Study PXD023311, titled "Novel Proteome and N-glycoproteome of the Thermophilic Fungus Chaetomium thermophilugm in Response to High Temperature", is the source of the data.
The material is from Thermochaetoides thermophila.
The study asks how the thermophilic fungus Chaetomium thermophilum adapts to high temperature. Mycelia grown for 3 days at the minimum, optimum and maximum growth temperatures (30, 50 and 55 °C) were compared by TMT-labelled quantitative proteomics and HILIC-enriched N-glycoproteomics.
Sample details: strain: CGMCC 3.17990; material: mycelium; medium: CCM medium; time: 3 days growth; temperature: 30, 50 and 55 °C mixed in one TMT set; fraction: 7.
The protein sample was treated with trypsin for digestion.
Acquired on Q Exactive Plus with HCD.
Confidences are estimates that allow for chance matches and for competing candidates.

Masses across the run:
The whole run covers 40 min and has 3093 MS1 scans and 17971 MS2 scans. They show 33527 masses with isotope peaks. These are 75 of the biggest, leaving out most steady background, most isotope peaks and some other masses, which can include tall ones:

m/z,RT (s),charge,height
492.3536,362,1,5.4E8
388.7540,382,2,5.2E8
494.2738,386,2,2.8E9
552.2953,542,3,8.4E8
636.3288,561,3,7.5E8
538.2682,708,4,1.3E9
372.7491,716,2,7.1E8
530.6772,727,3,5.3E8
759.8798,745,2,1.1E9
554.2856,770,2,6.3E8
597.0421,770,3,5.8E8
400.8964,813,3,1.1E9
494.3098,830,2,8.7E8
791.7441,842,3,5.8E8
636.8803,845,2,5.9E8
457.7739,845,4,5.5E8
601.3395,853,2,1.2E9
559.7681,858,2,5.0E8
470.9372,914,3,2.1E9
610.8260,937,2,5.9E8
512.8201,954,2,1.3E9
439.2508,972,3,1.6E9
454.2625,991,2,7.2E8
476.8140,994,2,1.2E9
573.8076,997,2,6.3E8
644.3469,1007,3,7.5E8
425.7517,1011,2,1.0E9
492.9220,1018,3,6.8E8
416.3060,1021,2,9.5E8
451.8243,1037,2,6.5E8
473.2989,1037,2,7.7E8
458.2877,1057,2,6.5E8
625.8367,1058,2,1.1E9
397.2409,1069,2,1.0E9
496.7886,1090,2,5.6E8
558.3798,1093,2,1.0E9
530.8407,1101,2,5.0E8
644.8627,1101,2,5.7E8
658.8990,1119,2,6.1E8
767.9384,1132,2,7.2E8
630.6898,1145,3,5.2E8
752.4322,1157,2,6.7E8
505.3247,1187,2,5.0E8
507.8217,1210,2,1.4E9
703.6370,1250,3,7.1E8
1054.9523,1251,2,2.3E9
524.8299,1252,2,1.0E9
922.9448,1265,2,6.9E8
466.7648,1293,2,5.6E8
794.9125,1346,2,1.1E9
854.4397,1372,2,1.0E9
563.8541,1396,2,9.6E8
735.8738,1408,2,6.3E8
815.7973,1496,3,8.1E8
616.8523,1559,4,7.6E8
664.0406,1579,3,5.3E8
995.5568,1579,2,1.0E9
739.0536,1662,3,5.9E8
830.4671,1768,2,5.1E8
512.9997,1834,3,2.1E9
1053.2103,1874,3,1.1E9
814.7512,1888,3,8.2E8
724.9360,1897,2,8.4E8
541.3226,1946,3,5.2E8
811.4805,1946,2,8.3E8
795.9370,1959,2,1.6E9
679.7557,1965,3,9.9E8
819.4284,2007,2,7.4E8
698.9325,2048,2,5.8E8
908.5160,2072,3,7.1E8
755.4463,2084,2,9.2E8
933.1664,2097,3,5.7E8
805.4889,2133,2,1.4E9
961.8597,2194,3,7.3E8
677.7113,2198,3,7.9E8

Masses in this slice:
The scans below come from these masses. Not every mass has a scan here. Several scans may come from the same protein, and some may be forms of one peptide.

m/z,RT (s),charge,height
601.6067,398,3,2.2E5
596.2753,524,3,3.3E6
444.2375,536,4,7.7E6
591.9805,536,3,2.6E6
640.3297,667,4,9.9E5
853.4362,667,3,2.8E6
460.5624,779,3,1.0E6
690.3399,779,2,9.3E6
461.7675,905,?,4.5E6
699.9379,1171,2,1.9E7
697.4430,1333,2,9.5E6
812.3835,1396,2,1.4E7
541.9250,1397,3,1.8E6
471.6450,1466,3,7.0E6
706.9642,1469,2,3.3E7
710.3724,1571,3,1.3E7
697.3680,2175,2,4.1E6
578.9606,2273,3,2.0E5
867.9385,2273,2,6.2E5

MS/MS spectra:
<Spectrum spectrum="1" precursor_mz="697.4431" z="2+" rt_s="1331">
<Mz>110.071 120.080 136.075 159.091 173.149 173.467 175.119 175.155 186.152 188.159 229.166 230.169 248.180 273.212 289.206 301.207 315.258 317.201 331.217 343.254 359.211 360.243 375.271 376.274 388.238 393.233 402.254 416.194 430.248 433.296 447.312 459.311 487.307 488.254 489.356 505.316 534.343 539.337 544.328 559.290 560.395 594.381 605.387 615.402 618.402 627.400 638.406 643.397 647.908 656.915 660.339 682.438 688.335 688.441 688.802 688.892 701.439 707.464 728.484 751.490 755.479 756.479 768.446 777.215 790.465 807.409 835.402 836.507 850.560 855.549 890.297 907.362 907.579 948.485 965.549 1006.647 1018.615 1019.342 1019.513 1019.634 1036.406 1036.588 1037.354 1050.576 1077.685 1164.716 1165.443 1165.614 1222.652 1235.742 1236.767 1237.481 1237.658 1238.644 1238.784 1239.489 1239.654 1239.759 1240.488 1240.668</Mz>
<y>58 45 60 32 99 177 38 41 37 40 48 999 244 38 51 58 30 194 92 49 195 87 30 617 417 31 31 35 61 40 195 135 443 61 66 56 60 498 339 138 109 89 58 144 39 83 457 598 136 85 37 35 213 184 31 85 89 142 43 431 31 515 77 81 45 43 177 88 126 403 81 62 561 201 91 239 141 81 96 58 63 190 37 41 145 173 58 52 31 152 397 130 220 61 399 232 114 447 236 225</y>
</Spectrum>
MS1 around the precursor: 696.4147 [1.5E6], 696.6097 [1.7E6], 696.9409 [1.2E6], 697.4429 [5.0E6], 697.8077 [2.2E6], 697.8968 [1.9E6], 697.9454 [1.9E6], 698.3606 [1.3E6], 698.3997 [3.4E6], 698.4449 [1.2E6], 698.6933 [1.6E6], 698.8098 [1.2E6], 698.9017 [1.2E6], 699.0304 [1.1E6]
Likeliest peptide: [TMT6plex]-SAVGVIVYK[TMT6plex]
Confidence: 0.99
Peak labels: 376.274: y1+; 539.337: y2+; 638.406: y3+; 751.490: y4+; 850.560: y5+; 907.579: y6+; 1006.647: y7+; 1077.685: y8+; 317.201: b1+; 388.238: b2+; 487.307: b3+; 544.328: b4+; 643.397: b5+; 756.479: b6+; 855.549: b7+; 1018.615: b8+; 289.206: a1+; 360.243: a2+; 459.311: a3+; 615.402: a5+; 728.484: a6+; 688.441: precursor-H2O++; 136.075: imm Y; 230.169: tag ion
Apparently also in the isolation window: [TMT6plex]-EAEEFLAK[TMT6plex] [z=2] - 430.248: b2+; 447.312: y2+; 559.290: b3+; 560.395: y3+; 688.335: b4+; 707.464: y4+; 835.402: b5+; 836.507: y5+; 948.485: b6+; 965.549: y6+; 1036.588: y7+

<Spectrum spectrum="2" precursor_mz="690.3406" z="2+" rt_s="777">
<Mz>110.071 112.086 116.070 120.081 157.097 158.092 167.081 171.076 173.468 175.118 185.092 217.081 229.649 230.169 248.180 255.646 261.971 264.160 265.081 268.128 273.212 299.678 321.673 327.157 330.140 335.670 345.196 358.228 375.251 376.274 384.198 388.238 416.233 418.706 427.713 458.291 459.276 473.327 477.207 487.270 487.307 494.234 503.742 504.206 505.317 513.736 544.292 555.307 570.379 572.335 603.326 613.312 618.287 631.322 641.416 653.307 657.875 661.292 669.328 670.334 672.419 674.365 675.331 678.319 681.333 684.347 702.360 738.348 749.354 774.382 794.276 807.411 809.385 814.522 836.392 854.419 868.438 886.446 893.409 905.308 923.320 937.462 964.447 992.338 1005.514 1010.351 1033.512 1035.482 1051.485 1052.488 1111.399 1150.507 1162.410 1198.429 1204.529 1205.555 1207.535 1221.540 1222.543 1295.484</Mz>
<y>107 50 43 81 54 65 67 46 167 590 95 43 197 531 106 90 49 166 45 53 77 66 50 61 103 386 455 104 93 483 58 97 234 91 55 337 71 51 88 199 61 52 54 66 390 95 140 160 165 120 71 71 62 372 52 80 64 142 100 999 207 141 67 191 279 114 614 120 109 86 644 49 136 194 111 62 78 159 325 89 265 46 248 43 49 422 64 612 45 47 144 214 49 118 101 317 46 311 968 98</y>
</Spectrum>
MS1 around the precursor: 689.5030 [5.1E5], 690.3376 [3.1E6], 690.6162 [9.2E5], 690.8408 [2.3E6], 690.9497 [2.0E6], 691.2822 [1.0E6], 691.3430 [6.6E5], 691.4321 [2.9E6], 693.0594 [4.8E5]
Likeliest peptide: [TMT6plex]-DAAGSAPSFGDR
Confidence: 0.99
Peak labels: 175.118: y1+; 494.234: y4+; 678.319: y6+; 749.354: y7+; 836.392: y8+; 893.409: y9+; 964.447: y10+; 1035.482: y11+; 345.196: b1+; 416.233: b2+; 487.270: b3+; 544.292: b4+; 631.322: b5+; 702.360: b6+; 886.446: b8+; 1033.512: b9+; 1205.555: b11+; 158.092: y1-NH3+; 330.140: y3-NH3+; 477.207: y4-NH3+; 661.292: y6-NH3+; 613.312: b5-H2O+; 684.347: b6-H2O+; 868.438: b8-H2O+; 388.238: a2+; 459.276: a3+; 603.326: a5+; 674.365: a6+; 1005.514: a9+; 681.333: precursor-H2O++; 504.206: int PSFGD; 112.086: imm R-NH3; 120.081: imm F; 230.169: tag ion

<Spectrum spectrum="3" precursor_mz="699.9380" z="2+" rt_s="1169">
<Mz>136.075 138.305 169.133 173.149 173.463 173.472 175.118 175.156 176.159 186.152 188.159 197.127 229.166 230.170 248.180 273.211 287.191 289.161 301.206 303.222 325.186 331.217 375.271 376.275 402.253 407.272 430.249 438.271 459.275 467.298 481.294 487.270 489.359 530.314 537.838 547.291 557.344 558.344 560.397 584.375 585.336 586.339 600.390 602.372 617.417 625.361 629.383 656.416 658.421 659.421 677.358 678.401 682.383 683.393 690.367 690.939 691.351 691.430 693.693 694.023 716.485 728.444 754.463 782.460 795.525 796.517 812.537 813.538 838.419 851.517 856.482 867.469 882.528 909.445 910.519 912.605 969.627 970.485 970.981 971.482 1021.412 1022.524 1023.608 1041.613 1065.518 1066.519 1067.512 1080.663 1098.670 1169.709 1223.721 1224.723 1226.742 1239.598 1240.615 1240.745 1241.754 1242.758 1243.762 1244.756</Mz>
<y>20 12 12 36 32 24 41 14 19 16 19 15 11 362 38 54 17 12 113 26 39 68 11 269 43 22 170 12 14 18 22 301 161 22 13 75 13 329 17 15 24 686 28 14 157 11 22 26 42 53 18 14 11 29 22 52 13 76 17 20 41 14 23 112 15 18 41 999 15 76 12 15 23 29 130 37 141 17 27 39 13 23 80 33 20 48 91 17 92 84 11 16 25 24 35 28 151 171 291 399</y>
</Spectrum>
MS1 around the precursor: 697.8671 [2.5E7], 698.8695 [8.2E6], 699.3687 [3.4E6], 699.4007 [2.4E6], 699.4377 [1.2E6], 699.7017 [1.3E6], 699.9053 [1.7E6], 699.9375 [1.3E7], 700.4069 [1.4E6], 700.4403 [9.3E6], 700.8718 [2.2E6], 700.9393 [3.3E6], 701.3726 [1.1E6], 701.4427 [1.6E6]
Likeliest peptide: [TMT6plex]-AEGVPVQLK[TMT6plex]
Confidence: 0.99
Peak labels: 376.275: y1+; 489.359: y2+; 617.417: y3+; 716.485: y4+; 813.538: y5+; 407.272: y5++; 912.605: y6+; 969.627: y7+; 1098.670: y8+; 301.206: b1+; 430.249: b2+; 487.270: b3+; 586.339: b4+; 683.393: b5+; 782.460: b6+; 910.519: b7+; 1023.608: b8+; 600.390: y3-NH3+; 796.517: y5-NH3+; 1080.663: y8-H2O+; 273.211: a1+; 402.253: a2+; 459.275: a3+; 558.344: a4+; 754.463: a6+; 882.528: a7+; 690.939: precursor-H2O++; 691.430: precursor-NH3++; 169.133: int VP-CO; 197.127: int VP; 325.186: int PVQ; 438.271: int PVQL; 230.170: tag ion
Apparently also in the isolation window: [TMT6plex]-TTDGSFAIK[TMT6plex] [z=2] - 547.291: b3+; 560.397: y3+; 851.517: y6+; 909.445: b7+

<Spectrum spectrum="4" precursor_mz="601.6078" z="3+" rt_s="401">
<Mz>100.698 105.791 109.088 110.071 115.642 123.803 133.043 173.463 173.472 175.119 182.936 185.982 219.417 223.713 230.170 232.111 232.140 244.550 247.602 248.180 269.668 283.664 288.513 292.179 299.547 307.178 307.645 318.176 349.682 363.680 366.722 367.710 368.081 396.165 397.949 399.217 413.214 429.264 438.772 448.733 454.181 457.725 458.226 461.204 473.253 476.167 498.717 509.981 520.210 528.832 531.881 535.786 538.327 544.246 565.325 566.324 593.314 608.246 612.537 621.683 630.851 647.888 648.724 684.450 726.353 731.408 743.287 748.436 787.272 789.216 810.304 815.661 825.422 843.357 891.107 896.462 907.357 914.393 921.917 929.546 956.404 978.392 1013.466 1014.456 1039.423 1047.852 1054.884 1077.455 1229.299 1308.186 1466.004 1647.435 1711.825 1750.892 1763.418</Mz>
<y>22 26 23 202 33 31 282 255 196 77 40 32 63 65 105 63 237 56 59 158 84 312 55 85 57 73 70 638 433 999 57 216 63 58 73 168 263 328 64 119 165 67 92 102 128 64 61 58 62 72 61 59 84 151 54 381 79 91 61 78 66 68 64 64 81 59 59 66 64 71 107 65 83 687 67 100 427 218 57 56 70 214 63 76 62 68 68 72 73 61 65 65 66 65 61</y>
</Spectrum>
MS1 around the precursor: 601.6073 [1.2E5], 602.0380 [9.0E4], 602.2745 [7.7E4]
Likeliest peptide: [TMT6plex]-AGAHC[Carbamidomethyl]VAPSDM[Oxidation]NDGR
Confidence: 0.99
Peak labels: 175.119: y1+; 232.140: y2+; 461.204: y4+; 608.246: y5+; 810.304: y7+; 907.357: y8+; 454.181: y8++; 978.392: y9+; 1077.455: y10+; 429.264: b3+; 566.324: b4+; 283.664: b4++; 726.353: b5+; 363.680: b5++; 825.422: b6+; 413.214: b6++; 896.462: b7+; 448.733: b7++; 544.246: y5-CH4SO+; 843.357: y8-CH4SO+; 914.393: y9-CH4SO+; 1013.466: y10-CH4SO+; 743.287: y14-NH3++; 538.327: a4+; 110.071: imm H; 133.043: imm C(cam); 230.170: tag ion

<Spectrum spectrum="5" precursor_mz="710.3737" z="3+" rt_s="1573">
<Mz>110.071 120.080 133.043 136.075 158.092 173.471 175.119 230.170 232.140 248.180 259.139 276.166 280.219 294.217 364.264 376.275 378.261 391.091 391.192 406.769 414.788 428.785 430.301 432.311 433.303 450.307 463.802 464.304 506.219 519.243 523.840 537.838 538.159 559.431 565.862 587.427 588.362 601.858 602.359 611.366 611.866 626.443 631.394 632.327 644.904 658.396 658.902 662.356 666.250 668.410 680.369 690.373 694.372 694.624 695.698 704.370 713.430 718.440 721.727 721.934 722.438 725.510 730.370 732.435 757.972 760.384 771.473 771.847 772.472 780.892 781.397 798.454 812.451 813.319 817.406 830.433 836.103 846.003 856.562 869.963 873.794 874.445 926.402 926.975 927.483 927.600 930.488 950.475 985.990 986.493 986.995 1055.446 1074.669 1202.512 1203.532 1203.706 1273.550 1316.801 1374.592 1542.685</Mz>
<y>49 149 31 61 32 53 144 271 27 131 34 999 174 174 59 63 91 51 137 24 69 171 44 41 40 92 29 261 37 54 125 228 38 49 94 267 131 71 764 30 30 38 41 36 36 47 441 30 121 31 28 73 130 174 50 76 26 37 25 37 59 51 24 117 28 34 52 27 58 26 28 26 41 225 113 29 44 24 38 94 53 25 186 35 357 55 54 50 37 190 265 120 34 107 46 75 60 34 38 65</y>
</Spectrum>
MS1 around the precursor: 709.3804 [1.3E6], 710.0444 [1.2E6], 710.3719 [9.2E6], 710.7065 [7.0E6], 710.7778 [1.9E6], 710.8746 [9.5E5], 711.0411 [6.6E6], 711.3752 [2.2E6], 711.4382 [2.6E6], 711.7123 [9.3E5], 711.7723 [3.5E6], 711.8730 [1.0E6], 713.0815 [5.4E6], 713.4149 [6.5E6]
Likeliest peptide: [TMT6plex]-K[TMT6plex]PATAFELFC[Carbamidomethyl]DDTR
Confidence: 0.99
Peak labels: 175.119: y1+; 276.166: y2+; 391.192: y3+; 506.219: y4+; 666.250: y5+; 813.319: y6+; 926.402: y7+; 1055.446: y8+; 1202.512: y9+; 1273.550: y10+; 1374.592: y11+; 1542.685: y13+; 771.847: y13++; 587.427: b1+; 294.217: b1++; 378.261: b3++; 856.562: b4+; 428.785: b4++; 927.600: b5+; 464.304: b5++; 1074.669: b6+; 537.838: b6++; 1203.706: b7+; 602.359: b7++; 1316.801: b8+; 658.902: b8++; 732.435: b9++; 812.451: b10++; 869.963: b11++; 927.483: b12++; 158.092: y1-NH3+; 259.139: y2-NH3+; 559.431: a1+; 704.370: precursor-H2O+++; 391.091: int C[Carbamidomethyl]DD; 538.159: int FC[Carbamidomethyl]DD; 120.080: imm F; 133.043: imm C(cam); 230.170: tag ion

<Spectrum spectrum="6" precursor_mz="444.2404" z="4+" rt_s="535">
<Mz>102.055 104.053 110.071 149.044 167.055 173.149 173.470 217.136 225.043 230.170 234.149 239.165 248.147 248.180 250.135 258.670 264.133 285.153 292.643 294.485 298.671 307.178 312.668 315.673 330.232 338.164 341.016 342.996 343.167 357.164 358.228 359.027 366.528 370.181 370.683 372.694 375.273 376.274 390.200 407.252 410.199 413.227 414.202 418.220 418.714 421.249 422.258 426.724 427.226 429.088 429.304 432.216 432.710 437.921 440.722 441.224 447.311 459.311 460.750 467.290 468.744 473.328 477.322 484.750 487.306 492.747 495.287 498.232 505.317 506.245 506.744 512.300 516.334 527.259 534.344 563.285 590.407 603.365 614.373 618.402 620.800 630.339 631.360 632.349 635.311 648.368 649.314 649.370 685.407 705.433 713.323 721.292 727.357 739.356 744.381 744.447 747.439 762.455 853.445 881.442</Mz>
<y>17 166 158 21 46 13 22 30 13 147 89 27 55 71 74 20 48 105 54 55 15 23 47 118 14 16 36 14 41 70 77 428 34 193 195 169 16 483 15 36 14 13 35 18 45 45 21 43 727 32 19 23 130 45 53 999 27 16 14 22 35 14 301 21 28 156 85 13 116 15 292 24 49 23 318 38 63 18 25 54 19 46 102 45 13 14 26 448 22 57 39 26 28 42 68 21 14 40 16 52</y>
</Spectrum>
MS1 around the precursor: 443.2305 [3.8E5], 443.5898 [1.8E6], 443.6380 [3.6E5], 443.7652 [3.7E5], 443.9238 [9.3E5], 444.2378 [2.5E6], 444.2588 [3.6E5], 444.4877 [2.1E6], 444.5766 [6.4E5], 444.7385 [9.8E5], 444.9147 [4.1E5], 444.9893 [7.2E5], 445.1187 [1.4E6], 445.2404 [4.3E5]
Likeliest peptide: [TMT6plex]-REDNHMIN[Deamidated]GTK[TMT6plex]
Confidence: 0.90
Peak labels: 376.274: y1+; 477.322: y2+; 239.165: y2++; 534.344: y3+; 649.370: y4+; 762.455: y5+; 630.339: b3+; 315.673: b3++; 744.381: b4+; 372.694: b4++; 881.442: b5+; 441.224: b5++; 294.485: b5+++; 506.744: b6++; 338.164: b6+++; 563.285: b7++; 620.800: b8++; 414.202: b8+++; 649.314: b9++; 459.311: y2-H2O+; 516.334: y3-H2O+; 258.670: y3-H2O++; 631.360: y4-H2O+; 632.349: y4-NH3+; 744.447: y5-H2O+; 727.357: b4-NH3+; 432.216: b5-H2O++; 432.710: b5-NH3++; 498.232: b6-NH3++; 853.445: a5+; 102.055: imm E; 104.053: imm M; 110.071: imm H; 230.170: tag ion

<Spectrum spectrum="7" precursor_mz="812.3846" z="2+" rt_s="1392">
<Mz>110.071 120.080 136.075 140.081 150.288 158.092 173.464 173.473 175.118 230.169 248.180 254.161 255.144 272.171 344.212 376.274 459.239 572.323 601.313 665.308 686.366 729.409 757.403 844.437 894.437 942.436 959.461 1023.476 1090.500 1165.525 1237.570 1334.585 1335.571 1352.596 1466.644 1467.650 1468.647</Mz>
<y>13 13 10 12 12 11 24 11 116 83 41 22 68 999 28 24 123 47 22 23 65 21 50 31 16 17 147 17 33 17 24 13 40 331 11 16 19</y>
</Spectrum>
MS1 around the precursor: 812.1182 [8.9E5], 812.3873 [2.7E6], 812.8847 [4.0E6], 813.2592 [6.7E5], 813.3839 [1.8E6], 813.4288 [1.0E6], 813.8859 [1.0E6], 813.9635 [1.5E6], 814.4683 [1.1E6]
Likeliest peptide: [TMT6plex]-NDLNASDMFDPR
Confidence: 0.99
Peak labels: 175.118: y1+; 272.171: y2+; 665.308: y5+; 1165.525: y10+; 344.212: b1+; 459.239: b2+; 572.323: b3+; 686.366: b4+; 757.403: b5+; 844.437: b6+; 959.461: b7+; 1090.500: b8+; 1237.570: b9+; 1352.596: b10+; 158.092: y1-NH3+; 254.161: y2-H2O+; 255.144: y2-NH3+; 942.436: b7-NH3+; 1334.585: b10-H2O+; 1335.571: b10-NH3+; 729.409: a5+; 120.080: imm F; 230.169: tag ion

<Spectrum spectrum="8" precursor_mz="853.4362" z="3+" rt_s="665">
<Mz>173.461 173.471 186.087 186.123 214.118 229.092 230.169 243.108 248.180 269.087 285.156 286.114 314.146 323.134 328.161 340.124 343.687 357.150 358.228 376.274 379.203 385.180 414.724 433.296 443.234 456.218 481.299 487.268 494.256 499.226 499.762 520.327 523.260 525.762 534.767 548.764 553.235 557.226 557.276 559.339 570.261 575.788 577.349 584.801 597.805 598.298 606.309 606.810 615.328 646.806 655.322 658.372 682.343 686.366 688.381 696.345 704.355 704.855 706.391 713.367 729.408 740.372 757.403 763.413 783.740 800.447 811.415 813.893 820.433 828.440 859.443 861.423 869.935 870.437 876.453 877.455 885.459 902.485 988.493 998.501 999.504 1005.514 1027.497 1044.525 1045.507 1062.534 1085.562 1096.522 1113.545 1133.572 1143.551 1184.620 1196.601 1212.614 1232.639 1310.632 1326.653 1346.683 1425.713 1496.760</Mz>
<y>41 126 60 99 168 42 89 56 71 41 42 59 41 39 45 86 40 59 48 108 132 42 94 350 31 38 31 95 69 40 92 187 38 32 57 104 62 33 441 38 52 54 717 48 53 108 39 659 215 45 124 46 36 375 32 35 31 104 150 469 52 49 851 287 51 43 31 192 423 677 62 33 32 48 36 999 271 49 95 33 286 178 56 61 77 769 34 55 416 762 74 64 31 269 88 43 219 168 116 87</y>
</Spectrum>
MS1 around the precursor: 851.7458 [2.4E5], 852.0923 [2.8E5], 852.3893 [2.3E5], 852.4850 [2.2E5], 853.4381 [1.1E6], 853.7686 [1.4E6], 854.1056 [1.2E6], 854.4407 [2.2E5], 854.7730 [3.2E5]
Likeliest peptide: [TMT6plex]-QEQAAAGNNVNVAGQGGGEGSGK[TMT6plex]
Confidence: 0.99
Peak labels: 376.274: y1+; 433.296: y2+; 520.327: y3+; 577.349: y4+; 706.391: y5+; 763.413: y6+; 820.433: y7+; 877.455: y8+; 1005.514: y9+; 1062.534: y10+; 1133.572: y11+; 1232.639: y12+; 1346.683: y13+; 358.228: b1+; 487.268: b2+; 615.328: b3+; 686.366: b4+; 757.403: b5+; 828.440: b6+; 885.459: b7+; 999.504: b8+; 1113.545: b9+; 1212.614: b10+; 1326.653: b11+; 1425.713: b12+; 1496.760: b13+; 559.339: y4-H2O+; 688.381: y5-H2O+; 859.443: y8-H2O+; 988.493: y9-NH3+; 494.256: y9-H2O++; 1044.525: y10-H2O+; 1045.507: y10-NH3+; 523.260: y10-NH3++; 598.298: b3-NH3+; 740.372: b5-NH3+; 811.415: b6-NH3+; 1096.522: b9-NH3+; 658.372: a4+; 729.408: a5+; 800.447: a6+; 1184.620: a10+; 186.087: int GQ; 186.123: int NV-CO; 214.118: int NV; 229.092: int NN; 243.108: int AGN; 285.156: int NVA; 286.114: int GNN; 314.146: int AAGN; 328.161: int NNV; 357.150: int AGNN; 385.180: int GNNV; 230.169: tag ion

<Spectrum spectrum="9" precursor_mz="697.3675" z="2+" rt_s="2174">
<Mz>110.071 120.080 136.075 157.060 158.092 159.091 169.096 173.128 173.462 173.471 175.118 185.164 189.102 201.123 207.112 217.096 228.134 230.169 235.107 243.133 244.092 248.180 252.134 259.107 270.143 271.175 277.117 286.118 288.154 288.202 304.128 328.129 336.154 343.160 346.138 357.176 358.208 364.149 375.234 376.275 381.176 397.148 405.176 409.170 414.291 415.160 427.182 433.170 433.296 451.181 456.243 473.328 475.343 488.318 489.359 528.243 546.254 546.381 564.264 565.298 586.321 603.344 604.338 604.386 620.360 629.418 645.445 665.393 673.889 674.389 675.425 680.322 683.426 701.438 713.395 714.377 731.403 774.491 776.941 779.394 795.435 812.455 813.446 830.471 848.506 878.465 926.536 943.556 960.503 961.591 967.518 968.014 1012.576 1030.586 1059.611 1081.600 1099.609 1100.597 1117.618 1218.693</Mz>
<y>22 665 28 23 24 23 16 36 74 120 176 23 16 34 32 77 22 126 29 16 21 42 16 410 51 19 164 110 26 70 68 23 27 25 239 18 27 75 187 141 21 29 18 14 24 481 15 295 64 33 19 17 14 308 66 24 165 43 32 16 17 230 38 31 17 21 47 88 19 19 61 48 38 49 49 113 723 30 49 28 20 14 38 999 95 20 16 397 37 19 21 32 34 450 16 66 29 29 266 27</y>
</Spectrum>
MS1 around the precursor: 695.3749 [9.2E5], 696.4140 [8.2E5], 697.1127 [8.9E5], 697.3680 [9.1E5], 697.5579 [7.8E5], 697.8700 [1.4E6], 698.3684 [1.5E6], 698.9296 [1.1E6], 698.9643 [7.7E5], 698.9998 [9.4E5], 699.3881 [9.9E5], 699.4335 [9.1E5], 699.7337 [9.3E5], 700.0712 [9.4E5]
Likeliest peptide: [Acetyl]-SFSSLVQDLSLR
Confidence: 0.99
Peak labels: 175.118: y1+; 288.202: y2+; 375.234: y3+; 488.318: y4+; 603.344: y5+; 731.403: y6+; 830.471: y7+; 943.556: y8+; 1030.586: y9+; 1117.618: y10+; 277.117: b2+; 364.149: b3+; 451.181: b4+; 564.264: b5+; 158.092: y1-NH3+; 271.175: y2-NH3+; 358.208: y3-NH3+; 586.321: y5-NH3+; 713.395: y6-H2O+; 714.377: y6-NH3+; 812.455: y7-H2O+; 813.446: y7-NH3+; 926.536: y8-NH3+; 1012.576: y9-H2O+; 1099.609: y10-H2O+; 1100.597: y10-NH3+; 259.107: b2-H2O+; 346.138: b3-H2O+; 433.170: b4-H2O+; 546.254: b5-H2O+; 336.154: a3+; 173.128: int SL-CO; 201.123: int SL; 207.112: int FS-CO; 217.096: int FS-H2O; 228.134: int VQ; 235.107: int FS; 244.092: int QD; 270.143: int SSL-H2O; 288.154: int SSL; 343.160: int VQD; 357.176: int QDL; 456.243: int LVQD; 120.080: imm F

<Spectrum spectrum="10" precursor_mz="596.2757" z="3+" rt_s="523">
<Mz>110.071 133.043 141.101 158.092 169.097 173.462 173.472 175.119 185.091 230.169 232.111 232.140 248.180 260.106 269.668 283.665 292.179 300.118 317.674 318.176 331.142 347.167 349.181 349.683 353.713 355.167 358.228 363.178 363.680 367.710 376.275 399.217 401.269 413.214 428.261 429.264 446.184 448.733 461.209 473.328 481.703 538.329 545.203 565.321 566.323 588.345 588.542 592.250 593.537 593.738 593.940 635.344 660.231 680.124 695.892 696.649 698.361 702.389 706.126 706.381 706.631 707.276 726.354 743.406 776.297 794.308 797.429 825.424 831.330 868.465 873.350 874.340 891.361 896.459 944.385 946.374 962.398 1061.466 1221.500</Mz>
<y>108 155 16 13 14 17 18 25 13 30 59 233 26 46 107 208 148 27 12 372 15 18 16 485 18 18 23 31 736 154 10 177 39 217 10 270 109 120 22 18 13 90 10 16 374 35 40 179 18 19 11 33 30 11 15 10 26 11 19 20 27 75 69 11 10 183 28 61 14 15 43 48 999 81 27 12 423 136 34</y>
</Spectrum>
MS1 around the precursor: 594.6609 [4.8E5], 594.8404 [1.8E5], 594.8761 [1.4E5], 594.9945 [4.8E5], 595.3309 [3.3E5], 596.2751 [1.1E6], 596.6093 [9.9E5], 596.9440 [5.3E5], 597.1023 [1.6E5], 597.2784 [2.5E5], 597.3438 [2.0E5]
Against scan 4, the neutral mass is about 16.00 Da lighter. The peaks in common include scan 4's b5++, b6+, b6++, b7+, b7++, y1+, y2+ and y4+. Shifted by that mass, divided by the ion's charge: that scan's y5+ to 592.250, y7+ to 794.308, y8+ to 891.361, y8++ to 446.184, y9+ to 962.398.
Likeliest peptide: [TMT6plex]-AGAHC[Carbamidomethyl]VAPSDMNDGR
Confidence: 0.99
Peak labels: 175.119: y1+; 232.140: y2+; 347.167: y3+; 461.209: y4+; 592.250: y5+; 707.276: y6+; 794.308: y7+; 891.361: y8+; 446.184: y8++; 962.398: y9+; 481.703: y9++; 1061.466: y10+; 1221.500: y11+; 358.228: b2+; 429.264: b3+; 566.323: b4+; 283.665: b4++; 726.354: b5+; 363.680: b5++; 825.424: b6+; 413.214: b6++; 896.459: b7+; 448.733: b7++; 158.092: y1-NH3+; 776.297: y7-H2O+; 873.350: y8-H2O+; 874.340: y8-NH3+; 944.385: y9-H2O+; 401.269: a3+; 538.329: a4+; 698.361: a5+; 797.429: a6+; 868.465: a7+; 141.101: int AP-CO; 169.097: int AP; 185.091: int PS; 232.111: int C[Carbamidomethyl]V-CO; 260.106: int C[Carbamidomethyl]V; 300.118: int PSD; 331.142: int C[Carbamidomethyl]VA; 545.203: int PSDMN; 660.231: int PSDMND; 110.071: imm H; 133.043: imm C(cam); 230.169: tag ion

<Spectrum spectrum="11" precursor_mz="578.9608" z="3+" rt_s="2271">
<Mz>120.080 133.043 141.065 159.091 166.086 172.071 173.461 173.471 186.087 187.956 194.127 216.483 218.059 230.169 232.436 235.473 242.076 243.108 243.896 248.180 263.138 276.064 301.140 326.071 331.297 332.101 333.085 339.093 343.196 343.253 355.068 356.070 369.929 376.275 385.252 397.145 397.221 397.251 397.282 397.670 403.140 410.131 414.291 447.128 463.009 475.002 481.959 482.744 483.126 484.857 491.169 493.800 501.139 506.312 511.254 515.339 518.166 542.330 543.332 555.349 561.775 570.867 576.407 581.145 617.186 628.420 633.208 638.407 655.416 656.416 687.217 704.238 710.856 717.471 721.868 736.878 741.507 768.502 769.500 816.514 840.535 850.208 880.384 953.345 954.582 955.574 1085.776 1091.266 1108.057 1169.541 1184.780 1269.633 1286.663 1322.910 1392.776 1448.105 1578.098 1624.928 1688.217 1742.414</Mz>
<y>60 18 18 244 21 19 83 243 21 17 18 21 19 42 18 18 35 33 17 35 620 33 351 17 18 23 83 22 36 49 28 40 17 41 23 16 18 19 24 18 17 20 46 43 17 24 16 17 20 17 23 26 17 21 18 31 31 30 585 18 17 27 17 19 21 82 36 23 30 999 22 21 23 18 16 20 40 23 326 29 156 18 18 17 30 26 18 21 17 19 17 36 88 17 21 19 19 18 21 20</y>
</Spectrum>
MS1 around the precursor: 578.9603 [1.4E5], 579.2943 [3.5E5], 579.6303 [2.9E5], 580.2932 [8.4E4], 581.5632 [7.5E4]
Likeliest peptide: [TMT6plex]-LAELIANGC[Carbamidomethyl]DWPF
Confidence: 0.99
Peak labels: 166.086: y1+; 263.138: y2+; 343.253: b1+; 414.291: b2+; 543.332: b3+; 656.416: b4+; 769.500: b5+; 840.535: b6+; 954.582: b7+; 1286.663: b10+; 638.407: b4-H2O+; 1269.633: b10-NH3+; 515.339: a3+; 628.420: a4+; 741.507: a5+; 172.071: int NG; 186.087: int AN; 218.059: int GC[Carbamidomethyl]; 243.108: int ANG; 276.064: int C[Carbamidomethyl]D; 332.101: int NGC[Carbamidomethyl]; 333.085: int GC[Carbamidomethyl]D; 403.140: int ANGC[Carbamidomethyl]; 447.128: int NGC[Carbamidomethyl]D; 120.080: imm F; 133.043: imm C(cam); 159.091: imm W; 230.169: tag ion

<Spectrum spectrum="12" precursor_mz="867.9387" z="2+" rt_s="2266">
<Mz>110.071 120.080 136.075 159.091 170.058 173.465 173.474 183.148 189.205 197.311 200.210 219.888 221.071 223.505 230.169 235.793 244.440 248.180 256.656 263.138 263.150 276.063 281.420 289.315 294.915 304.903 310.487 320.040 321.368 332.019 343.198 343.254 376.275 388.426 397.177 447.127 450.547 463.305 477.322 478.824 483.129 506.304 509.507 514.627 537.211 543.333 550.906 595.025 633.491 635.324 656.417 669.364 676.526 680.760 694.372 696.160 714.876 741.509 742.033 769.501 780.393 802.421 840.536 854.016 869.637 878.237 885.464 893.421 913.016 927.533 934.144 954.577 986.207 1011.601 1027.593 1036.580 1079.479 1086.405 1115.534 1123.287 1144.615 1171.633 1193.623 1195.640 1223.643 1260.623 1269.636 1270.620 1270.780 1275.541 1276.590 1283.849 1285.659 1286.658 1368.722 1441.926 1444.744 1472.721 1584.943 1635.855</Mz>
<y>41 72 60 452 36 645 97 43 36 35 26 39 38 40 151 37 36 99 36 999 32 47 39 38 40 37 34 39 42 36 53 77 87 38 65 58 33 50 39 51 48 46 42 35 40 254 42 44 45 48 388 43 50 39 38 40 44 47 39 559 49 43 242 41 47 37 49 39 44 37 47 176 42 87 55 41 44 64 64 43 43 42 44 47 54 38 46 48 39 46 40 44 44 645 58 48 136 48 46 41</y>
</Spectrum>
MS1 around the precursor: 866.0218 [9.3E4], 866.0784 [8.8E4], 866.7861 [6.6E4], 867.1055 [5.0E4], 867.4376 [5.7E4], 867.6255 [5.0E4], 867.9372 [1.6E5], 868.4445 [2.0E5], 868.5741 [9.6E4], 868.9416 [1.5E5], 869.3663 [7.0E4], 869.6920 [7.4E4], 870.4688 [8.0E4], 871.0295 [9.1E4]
The same neutral mass as scan 11, at another charge and at about the same time. Recurring here: scan 11's b1+, b3+, b4+, b5+, b6+, b7+, b10+ and y2+.
Likeliest peptide: [TMT6plex]-LAELIANGC[Carbamidomethyl]DWPF
Confidence: 0.99
Peak labels: 263.138: y2+; 343.254: b1+; 543.333: b3+; 656.417: b4+; 769.501: b5+; 840.536: b6+; 954.577: b7+; 1011.601: b8+; 1171.633: b9+; 1286.658: b10+; 1269.636: b10-NH3+; 741.509: a5+; 276.063: int C[Carbamidomethyl]D; 447.127: int NGC[Carbamidomethyl]D; 120.080: imm F; 159.091: imm W; 230.169: tag ion

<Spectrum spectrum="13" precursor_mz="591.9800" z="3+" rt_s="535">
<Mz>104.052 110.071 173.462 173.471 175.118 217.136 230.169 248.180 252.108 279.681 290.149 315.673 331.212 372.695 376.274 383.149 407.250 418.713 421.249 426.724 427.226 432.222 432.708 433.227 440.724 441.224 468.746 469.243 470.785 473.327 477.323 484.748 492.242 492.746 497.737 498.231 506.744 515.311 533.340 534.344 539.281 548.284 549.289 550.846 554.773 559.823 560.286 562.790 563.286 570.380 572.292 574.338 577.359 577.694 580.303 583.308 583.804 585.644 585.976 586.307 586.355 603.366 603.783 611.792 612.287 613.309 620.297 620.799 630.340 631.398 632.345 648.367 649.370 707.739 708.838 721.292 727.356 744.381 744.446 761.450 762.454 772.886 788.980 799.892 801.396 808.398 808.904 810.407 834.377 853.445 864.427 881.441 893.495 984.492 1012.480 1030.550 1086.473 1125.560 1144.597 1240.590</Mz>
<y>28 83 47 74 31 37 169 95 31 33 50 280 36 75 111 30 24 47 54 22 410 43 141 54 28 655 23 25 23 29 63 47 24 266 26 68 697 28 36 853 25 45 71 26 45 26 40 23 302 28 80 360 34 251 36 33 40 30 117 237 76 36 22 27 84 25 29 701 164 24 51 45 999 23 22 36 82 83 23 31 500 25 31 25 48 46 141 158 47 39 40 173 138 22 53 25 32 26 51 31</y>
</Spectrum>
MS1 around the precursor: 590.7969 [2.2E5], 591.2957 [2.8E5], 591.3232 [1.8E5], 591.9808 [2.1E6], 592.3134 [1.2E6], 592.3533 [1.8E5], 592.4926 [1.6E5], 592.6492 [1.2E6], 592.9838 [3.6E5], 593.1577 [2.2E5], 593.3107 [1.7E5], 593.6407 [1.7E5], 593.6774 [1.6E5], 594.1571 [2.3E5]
Same neutral mass as scan 6, at another charge and at about the same time. Shared peaks include scan 6's b6++, b7++, b8++, y1+, y2+, y3+, y4+ and y5+.
Likeliest peptide: [TMT6plex]-REDNHMIN[Deamidated]GTK[TMT6plex]
Confidence: 0.99
Peak labels: 376.274: y1+; 477.323: y2+; 534.344: y3+; 649.370: y4+; 762.454: y5+; 893.495: y6+; 1030.550: y7+; 1144.597: y8+; 515.311: b2+; 630.340: b3+; 315.673: b3++; 744.381: b4+; 372.695: b4++; 881.441: b5+; 441.224: b5++; 1012.480: b6+; 506.744: b6++; 1125.560: b7+; 563.286: b7++; 1240.590: b8+; 620.799: b8++; 632.345: y4-NH3+; 744.446: y5-H2O+; 613.309: b3-NH3+; 727.356: b4-NH3+; 432.222: b5-H2O++; 432.708: b5-NH3++; 497.737: b6-H2O++; 498.231: b6-NH3++; 554.773: b7-NH3++; 611.792: b8-H2O++; 612.287: b8-NH3++; 853.445: a5+; 984.492: a6+; 585.976: precursor-H2O+++; 586.307: precursor-NH3+++; 252.108: int NH; 383.149: int NHM; 104.052: imm M; 110.071: imm H; 230.169: tag ion

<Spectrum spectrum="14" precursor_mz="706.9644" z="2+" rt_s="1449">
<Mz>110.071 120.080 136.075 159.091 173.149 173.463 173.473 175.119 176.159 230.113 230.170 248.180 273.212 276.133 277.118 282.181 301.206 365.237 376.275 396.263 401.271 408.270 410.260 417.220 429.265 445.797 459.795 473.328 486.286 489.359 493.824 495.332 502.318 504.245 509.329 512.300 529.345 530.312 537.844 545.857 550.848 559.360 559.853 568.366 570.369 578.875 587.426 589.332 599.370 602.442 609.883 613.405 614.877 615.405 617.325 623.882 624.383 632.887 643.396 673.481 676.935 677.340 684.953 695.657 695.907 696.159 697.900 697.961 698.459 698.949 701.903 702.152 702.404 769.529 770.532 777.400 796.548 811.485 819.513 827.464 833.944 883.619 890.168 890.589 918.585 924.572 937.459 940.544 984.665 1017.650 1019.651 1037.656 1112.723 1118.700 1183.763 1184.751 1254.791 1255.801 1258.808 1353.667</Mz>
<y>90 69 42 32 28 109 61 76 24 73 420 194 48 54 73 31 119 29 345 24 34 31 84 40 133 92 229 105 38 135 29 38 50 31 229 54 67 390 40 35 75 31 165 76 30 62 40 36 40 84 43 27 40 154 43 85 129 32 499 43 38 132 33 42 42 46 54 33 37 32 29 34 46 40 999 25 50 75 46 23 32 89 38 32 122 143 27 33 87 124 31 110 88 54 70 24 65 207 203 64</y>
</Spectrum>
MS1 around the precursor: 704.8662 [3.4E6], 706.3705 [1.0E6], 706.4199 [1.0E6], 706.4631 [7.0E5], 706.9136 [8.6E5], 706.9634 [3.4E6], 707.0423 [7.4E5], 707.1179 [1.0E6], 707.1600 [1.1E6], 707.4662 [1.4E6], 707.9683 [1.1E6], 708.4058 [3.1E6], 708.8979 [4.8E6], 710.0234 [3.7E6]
Likeliest peptide: [TMT6plex]-AQTIPALIK[TMT6plex]
Confidence: 0.99
Peak labels: 376.275: y1+; 489.359: y2+; 602.442: y3+; 673.481: y4+; 770.532: y5+; 883.619: y6+; 984.665: y7+; 1112.723: y8+; 301.206: b1+; 429.265: b2+; 530.312: b3+; 643.396: b4+; 811.485: b6+; 924.572: b7+; 1037.656: b8+; 512.300: b3-H2O+; 1019.651: b8-H2O+; 273.212: a1+; 401.271: a2+; 502.318: a3+; 615.405: a4+; 697.961: precursor-H2O++; 230.113: int QT; 282.181: int IPA; 230.170: tag ion; 698.459: precursor-H2O++ iso1

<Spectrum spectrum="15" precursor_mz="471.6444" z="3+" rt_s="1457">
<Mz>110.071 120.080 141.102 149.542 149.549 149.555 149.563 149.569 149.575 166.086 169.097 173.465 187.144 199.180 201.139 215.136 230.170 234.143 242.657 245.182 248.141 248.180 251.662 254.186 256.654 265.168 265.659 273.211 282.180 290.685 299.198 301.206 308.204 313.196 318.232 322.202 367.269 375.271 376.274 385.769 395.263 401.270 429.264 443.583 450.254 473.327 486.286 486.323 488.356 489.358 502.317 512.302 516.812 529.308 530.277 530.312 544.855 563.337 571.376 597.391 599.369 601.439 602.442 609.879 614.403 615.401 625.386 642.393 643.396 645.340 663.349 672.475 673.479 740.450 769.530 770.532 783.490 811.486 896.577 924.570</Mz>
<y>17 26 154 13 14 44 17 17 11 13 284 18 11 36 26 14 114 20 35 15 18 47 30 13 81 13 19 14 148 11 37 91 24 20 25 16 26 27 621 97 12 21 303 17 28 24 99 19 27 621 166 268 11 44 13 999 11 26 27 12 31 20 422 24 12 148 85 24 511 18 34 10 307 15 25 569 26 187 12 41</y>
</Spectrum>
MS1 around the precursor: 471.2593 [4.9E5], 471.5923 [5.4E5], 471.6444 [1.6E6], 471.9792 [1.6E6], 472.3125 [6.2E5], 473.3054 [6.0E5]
The same neutral mass as scan 14, at another charge and at about the same time. The peaks in common include scan 14's b4+, b6+, b7+, y1+, y2+, y3+, y4+ and y5+.
Likeliest peptide: [TMT6plex]-AQTIPALIK[TMT6plex]
Confidence: 0.99
Peak labels: 376.274: y1+; 489.358: y2+; 245.182: y2++; 602.442: y3+; 673.479: y4+; 770.532: y5+; 385.769: y5++; 301.206: b1+; 429.264: b2+; 530.312: b3+; 643.396: b4+; 740.450: b5+; 811.486: b6+; 924.570: b7+; 512.302: b3-H2O+; 625.386: b4-H2O+; 273.211: a1+; 401.270: a2+; 502.317: a3+; 615.401: a4+; 783.490: a6+; 896.577: a7+; 141.102: int PA-CO; 169.097: int PA; 282.180: int IPA; 395.263: int IPAL; 230.170: tag ion

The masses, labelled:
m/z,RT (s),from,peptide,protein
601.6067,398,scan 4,[TMT6plex]-AGAHC[Carbamidomethyl]VAPSDM[Oxidation]NDGR,Delta-aminolevulinic acid dehydratase (G0SDI8)
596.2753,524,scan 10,[TMT6plex]-AGAHC[Carbamidomethyl]VAPSDMNDGR,Delta-aminolevulinic acid dehydratase (G0SDI8)
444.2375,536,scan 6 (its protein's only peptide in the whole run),[TMT6plex]-REDNHMIN[Deamidated]GTK[TMT6plex],HTH APSES-type domain-containing protein (G0SDE3) (rests on one peptide)
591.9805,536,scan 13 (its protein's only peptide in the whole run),[TMT6plex]-REDNHMIN[Deamidated]GTK[TMT6plex],HTH APSES-type domain-containing protein (G0SDE3) (rests on one peptide)
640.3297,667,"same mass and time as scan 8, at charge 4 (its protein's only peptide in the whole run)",[TMT6plex]-QEQAAAGNNVNVAGQGGGEGSGK[TMT6plex],GTP-binding protein (G0S584) (rests on one peptide)
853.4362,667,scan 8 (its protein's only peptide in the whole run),[TMT6plex]-QEQAAAGNNVNVAGQGGGEGSGK[TMT6plex],GTP-binding protein (G0S584) (rests on one peptide)
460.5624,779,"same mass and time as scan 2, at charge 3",[TMT6plex]-DAAGSAPSFGDR,Delta-aminolevulinic acid dehydratase (G0SDI8)
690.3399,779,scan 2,[TMT6plex]-DAAGSAPSFGDR,Delta-aminolevulinic acid dehydratase (G0SDI8)
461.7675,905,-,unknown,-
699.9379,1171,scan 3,[TMT6plex]-AEGVPVQLK[TMT6plex],60S ribosomal protein l21-like protein (G0S0Z3)
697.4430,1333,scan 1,[TMT6plex]-SAVGVIVYK[TMT6plex],60S ribosomal protein l21-like protein (G0S0Z3)
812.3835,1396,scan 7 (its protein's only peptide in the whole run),[TMT6plex]-NDLNASDMFDPR,Eukaryotic peptide chain release factor subunit 1-like protein (G0S4P5) (rests on one peptide)
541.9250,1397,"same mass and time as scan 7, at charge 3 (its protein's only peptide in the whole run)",[TMT6plex]-NDLNASDMFDPR,Eukaryotic peptide chain release factor subunit 1-like protein (G0S4P5) (rests on one peptide)
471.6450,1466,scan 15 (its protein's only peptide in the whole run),[TMT6plex]-AQTIPALIK[TMT6plex],Actin-related protein 4 (G0SBW4) (rests on one peptide)
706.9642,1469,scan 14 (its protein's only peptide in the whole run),[TMT6plex]-AQTIPALIK[TMT6plex],Actin-related protein 4 (G0SBW4) (rests on one peptide)
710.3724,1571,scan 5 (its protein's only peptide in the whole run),[TMT6plex]-K[TMT6plex]PATAFELFC[Carbamidomethyl]DDTR,HMG box domain-containing protein (G0S6B6) (rests on one peptide)
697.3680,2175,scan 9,[Acetyl]-SFSSLVQDLSLR,Delta-aminolevulinic acid dehydratase (G0SDI8)
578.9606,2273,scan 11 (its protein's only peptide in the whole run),[TMT6plex]-LAELIANGC[Carbamidomethyl]DWPF,GAF domain-containing protein (G0SDN7) (rests on one peptide)
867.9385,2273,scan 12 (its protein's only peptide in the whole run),[TMT6plex]-LAELIANGC[Carbamidomethyl]DWPF,GAF domain-containing protein (G0SDN7) (rests on one peptide)

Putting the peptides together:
- Scans 1 and 3: 2 peptides of 60S ribosomal protein l21-like protein (CTHT_0011760, G0S0Z3, Chaetomium thermophilum). These scans cover residues 70-78 and 121-129 of its 160 residues.
- Scans 2, 4, 9 and 10: 3 peptides of Delta-aminolevulinic acid dehydratase (CTHT_0051940, G0SDI8, Chaetomium thermophilum). These scans cover residues 2-13, 213-227 and 263-274 of its 382 residues.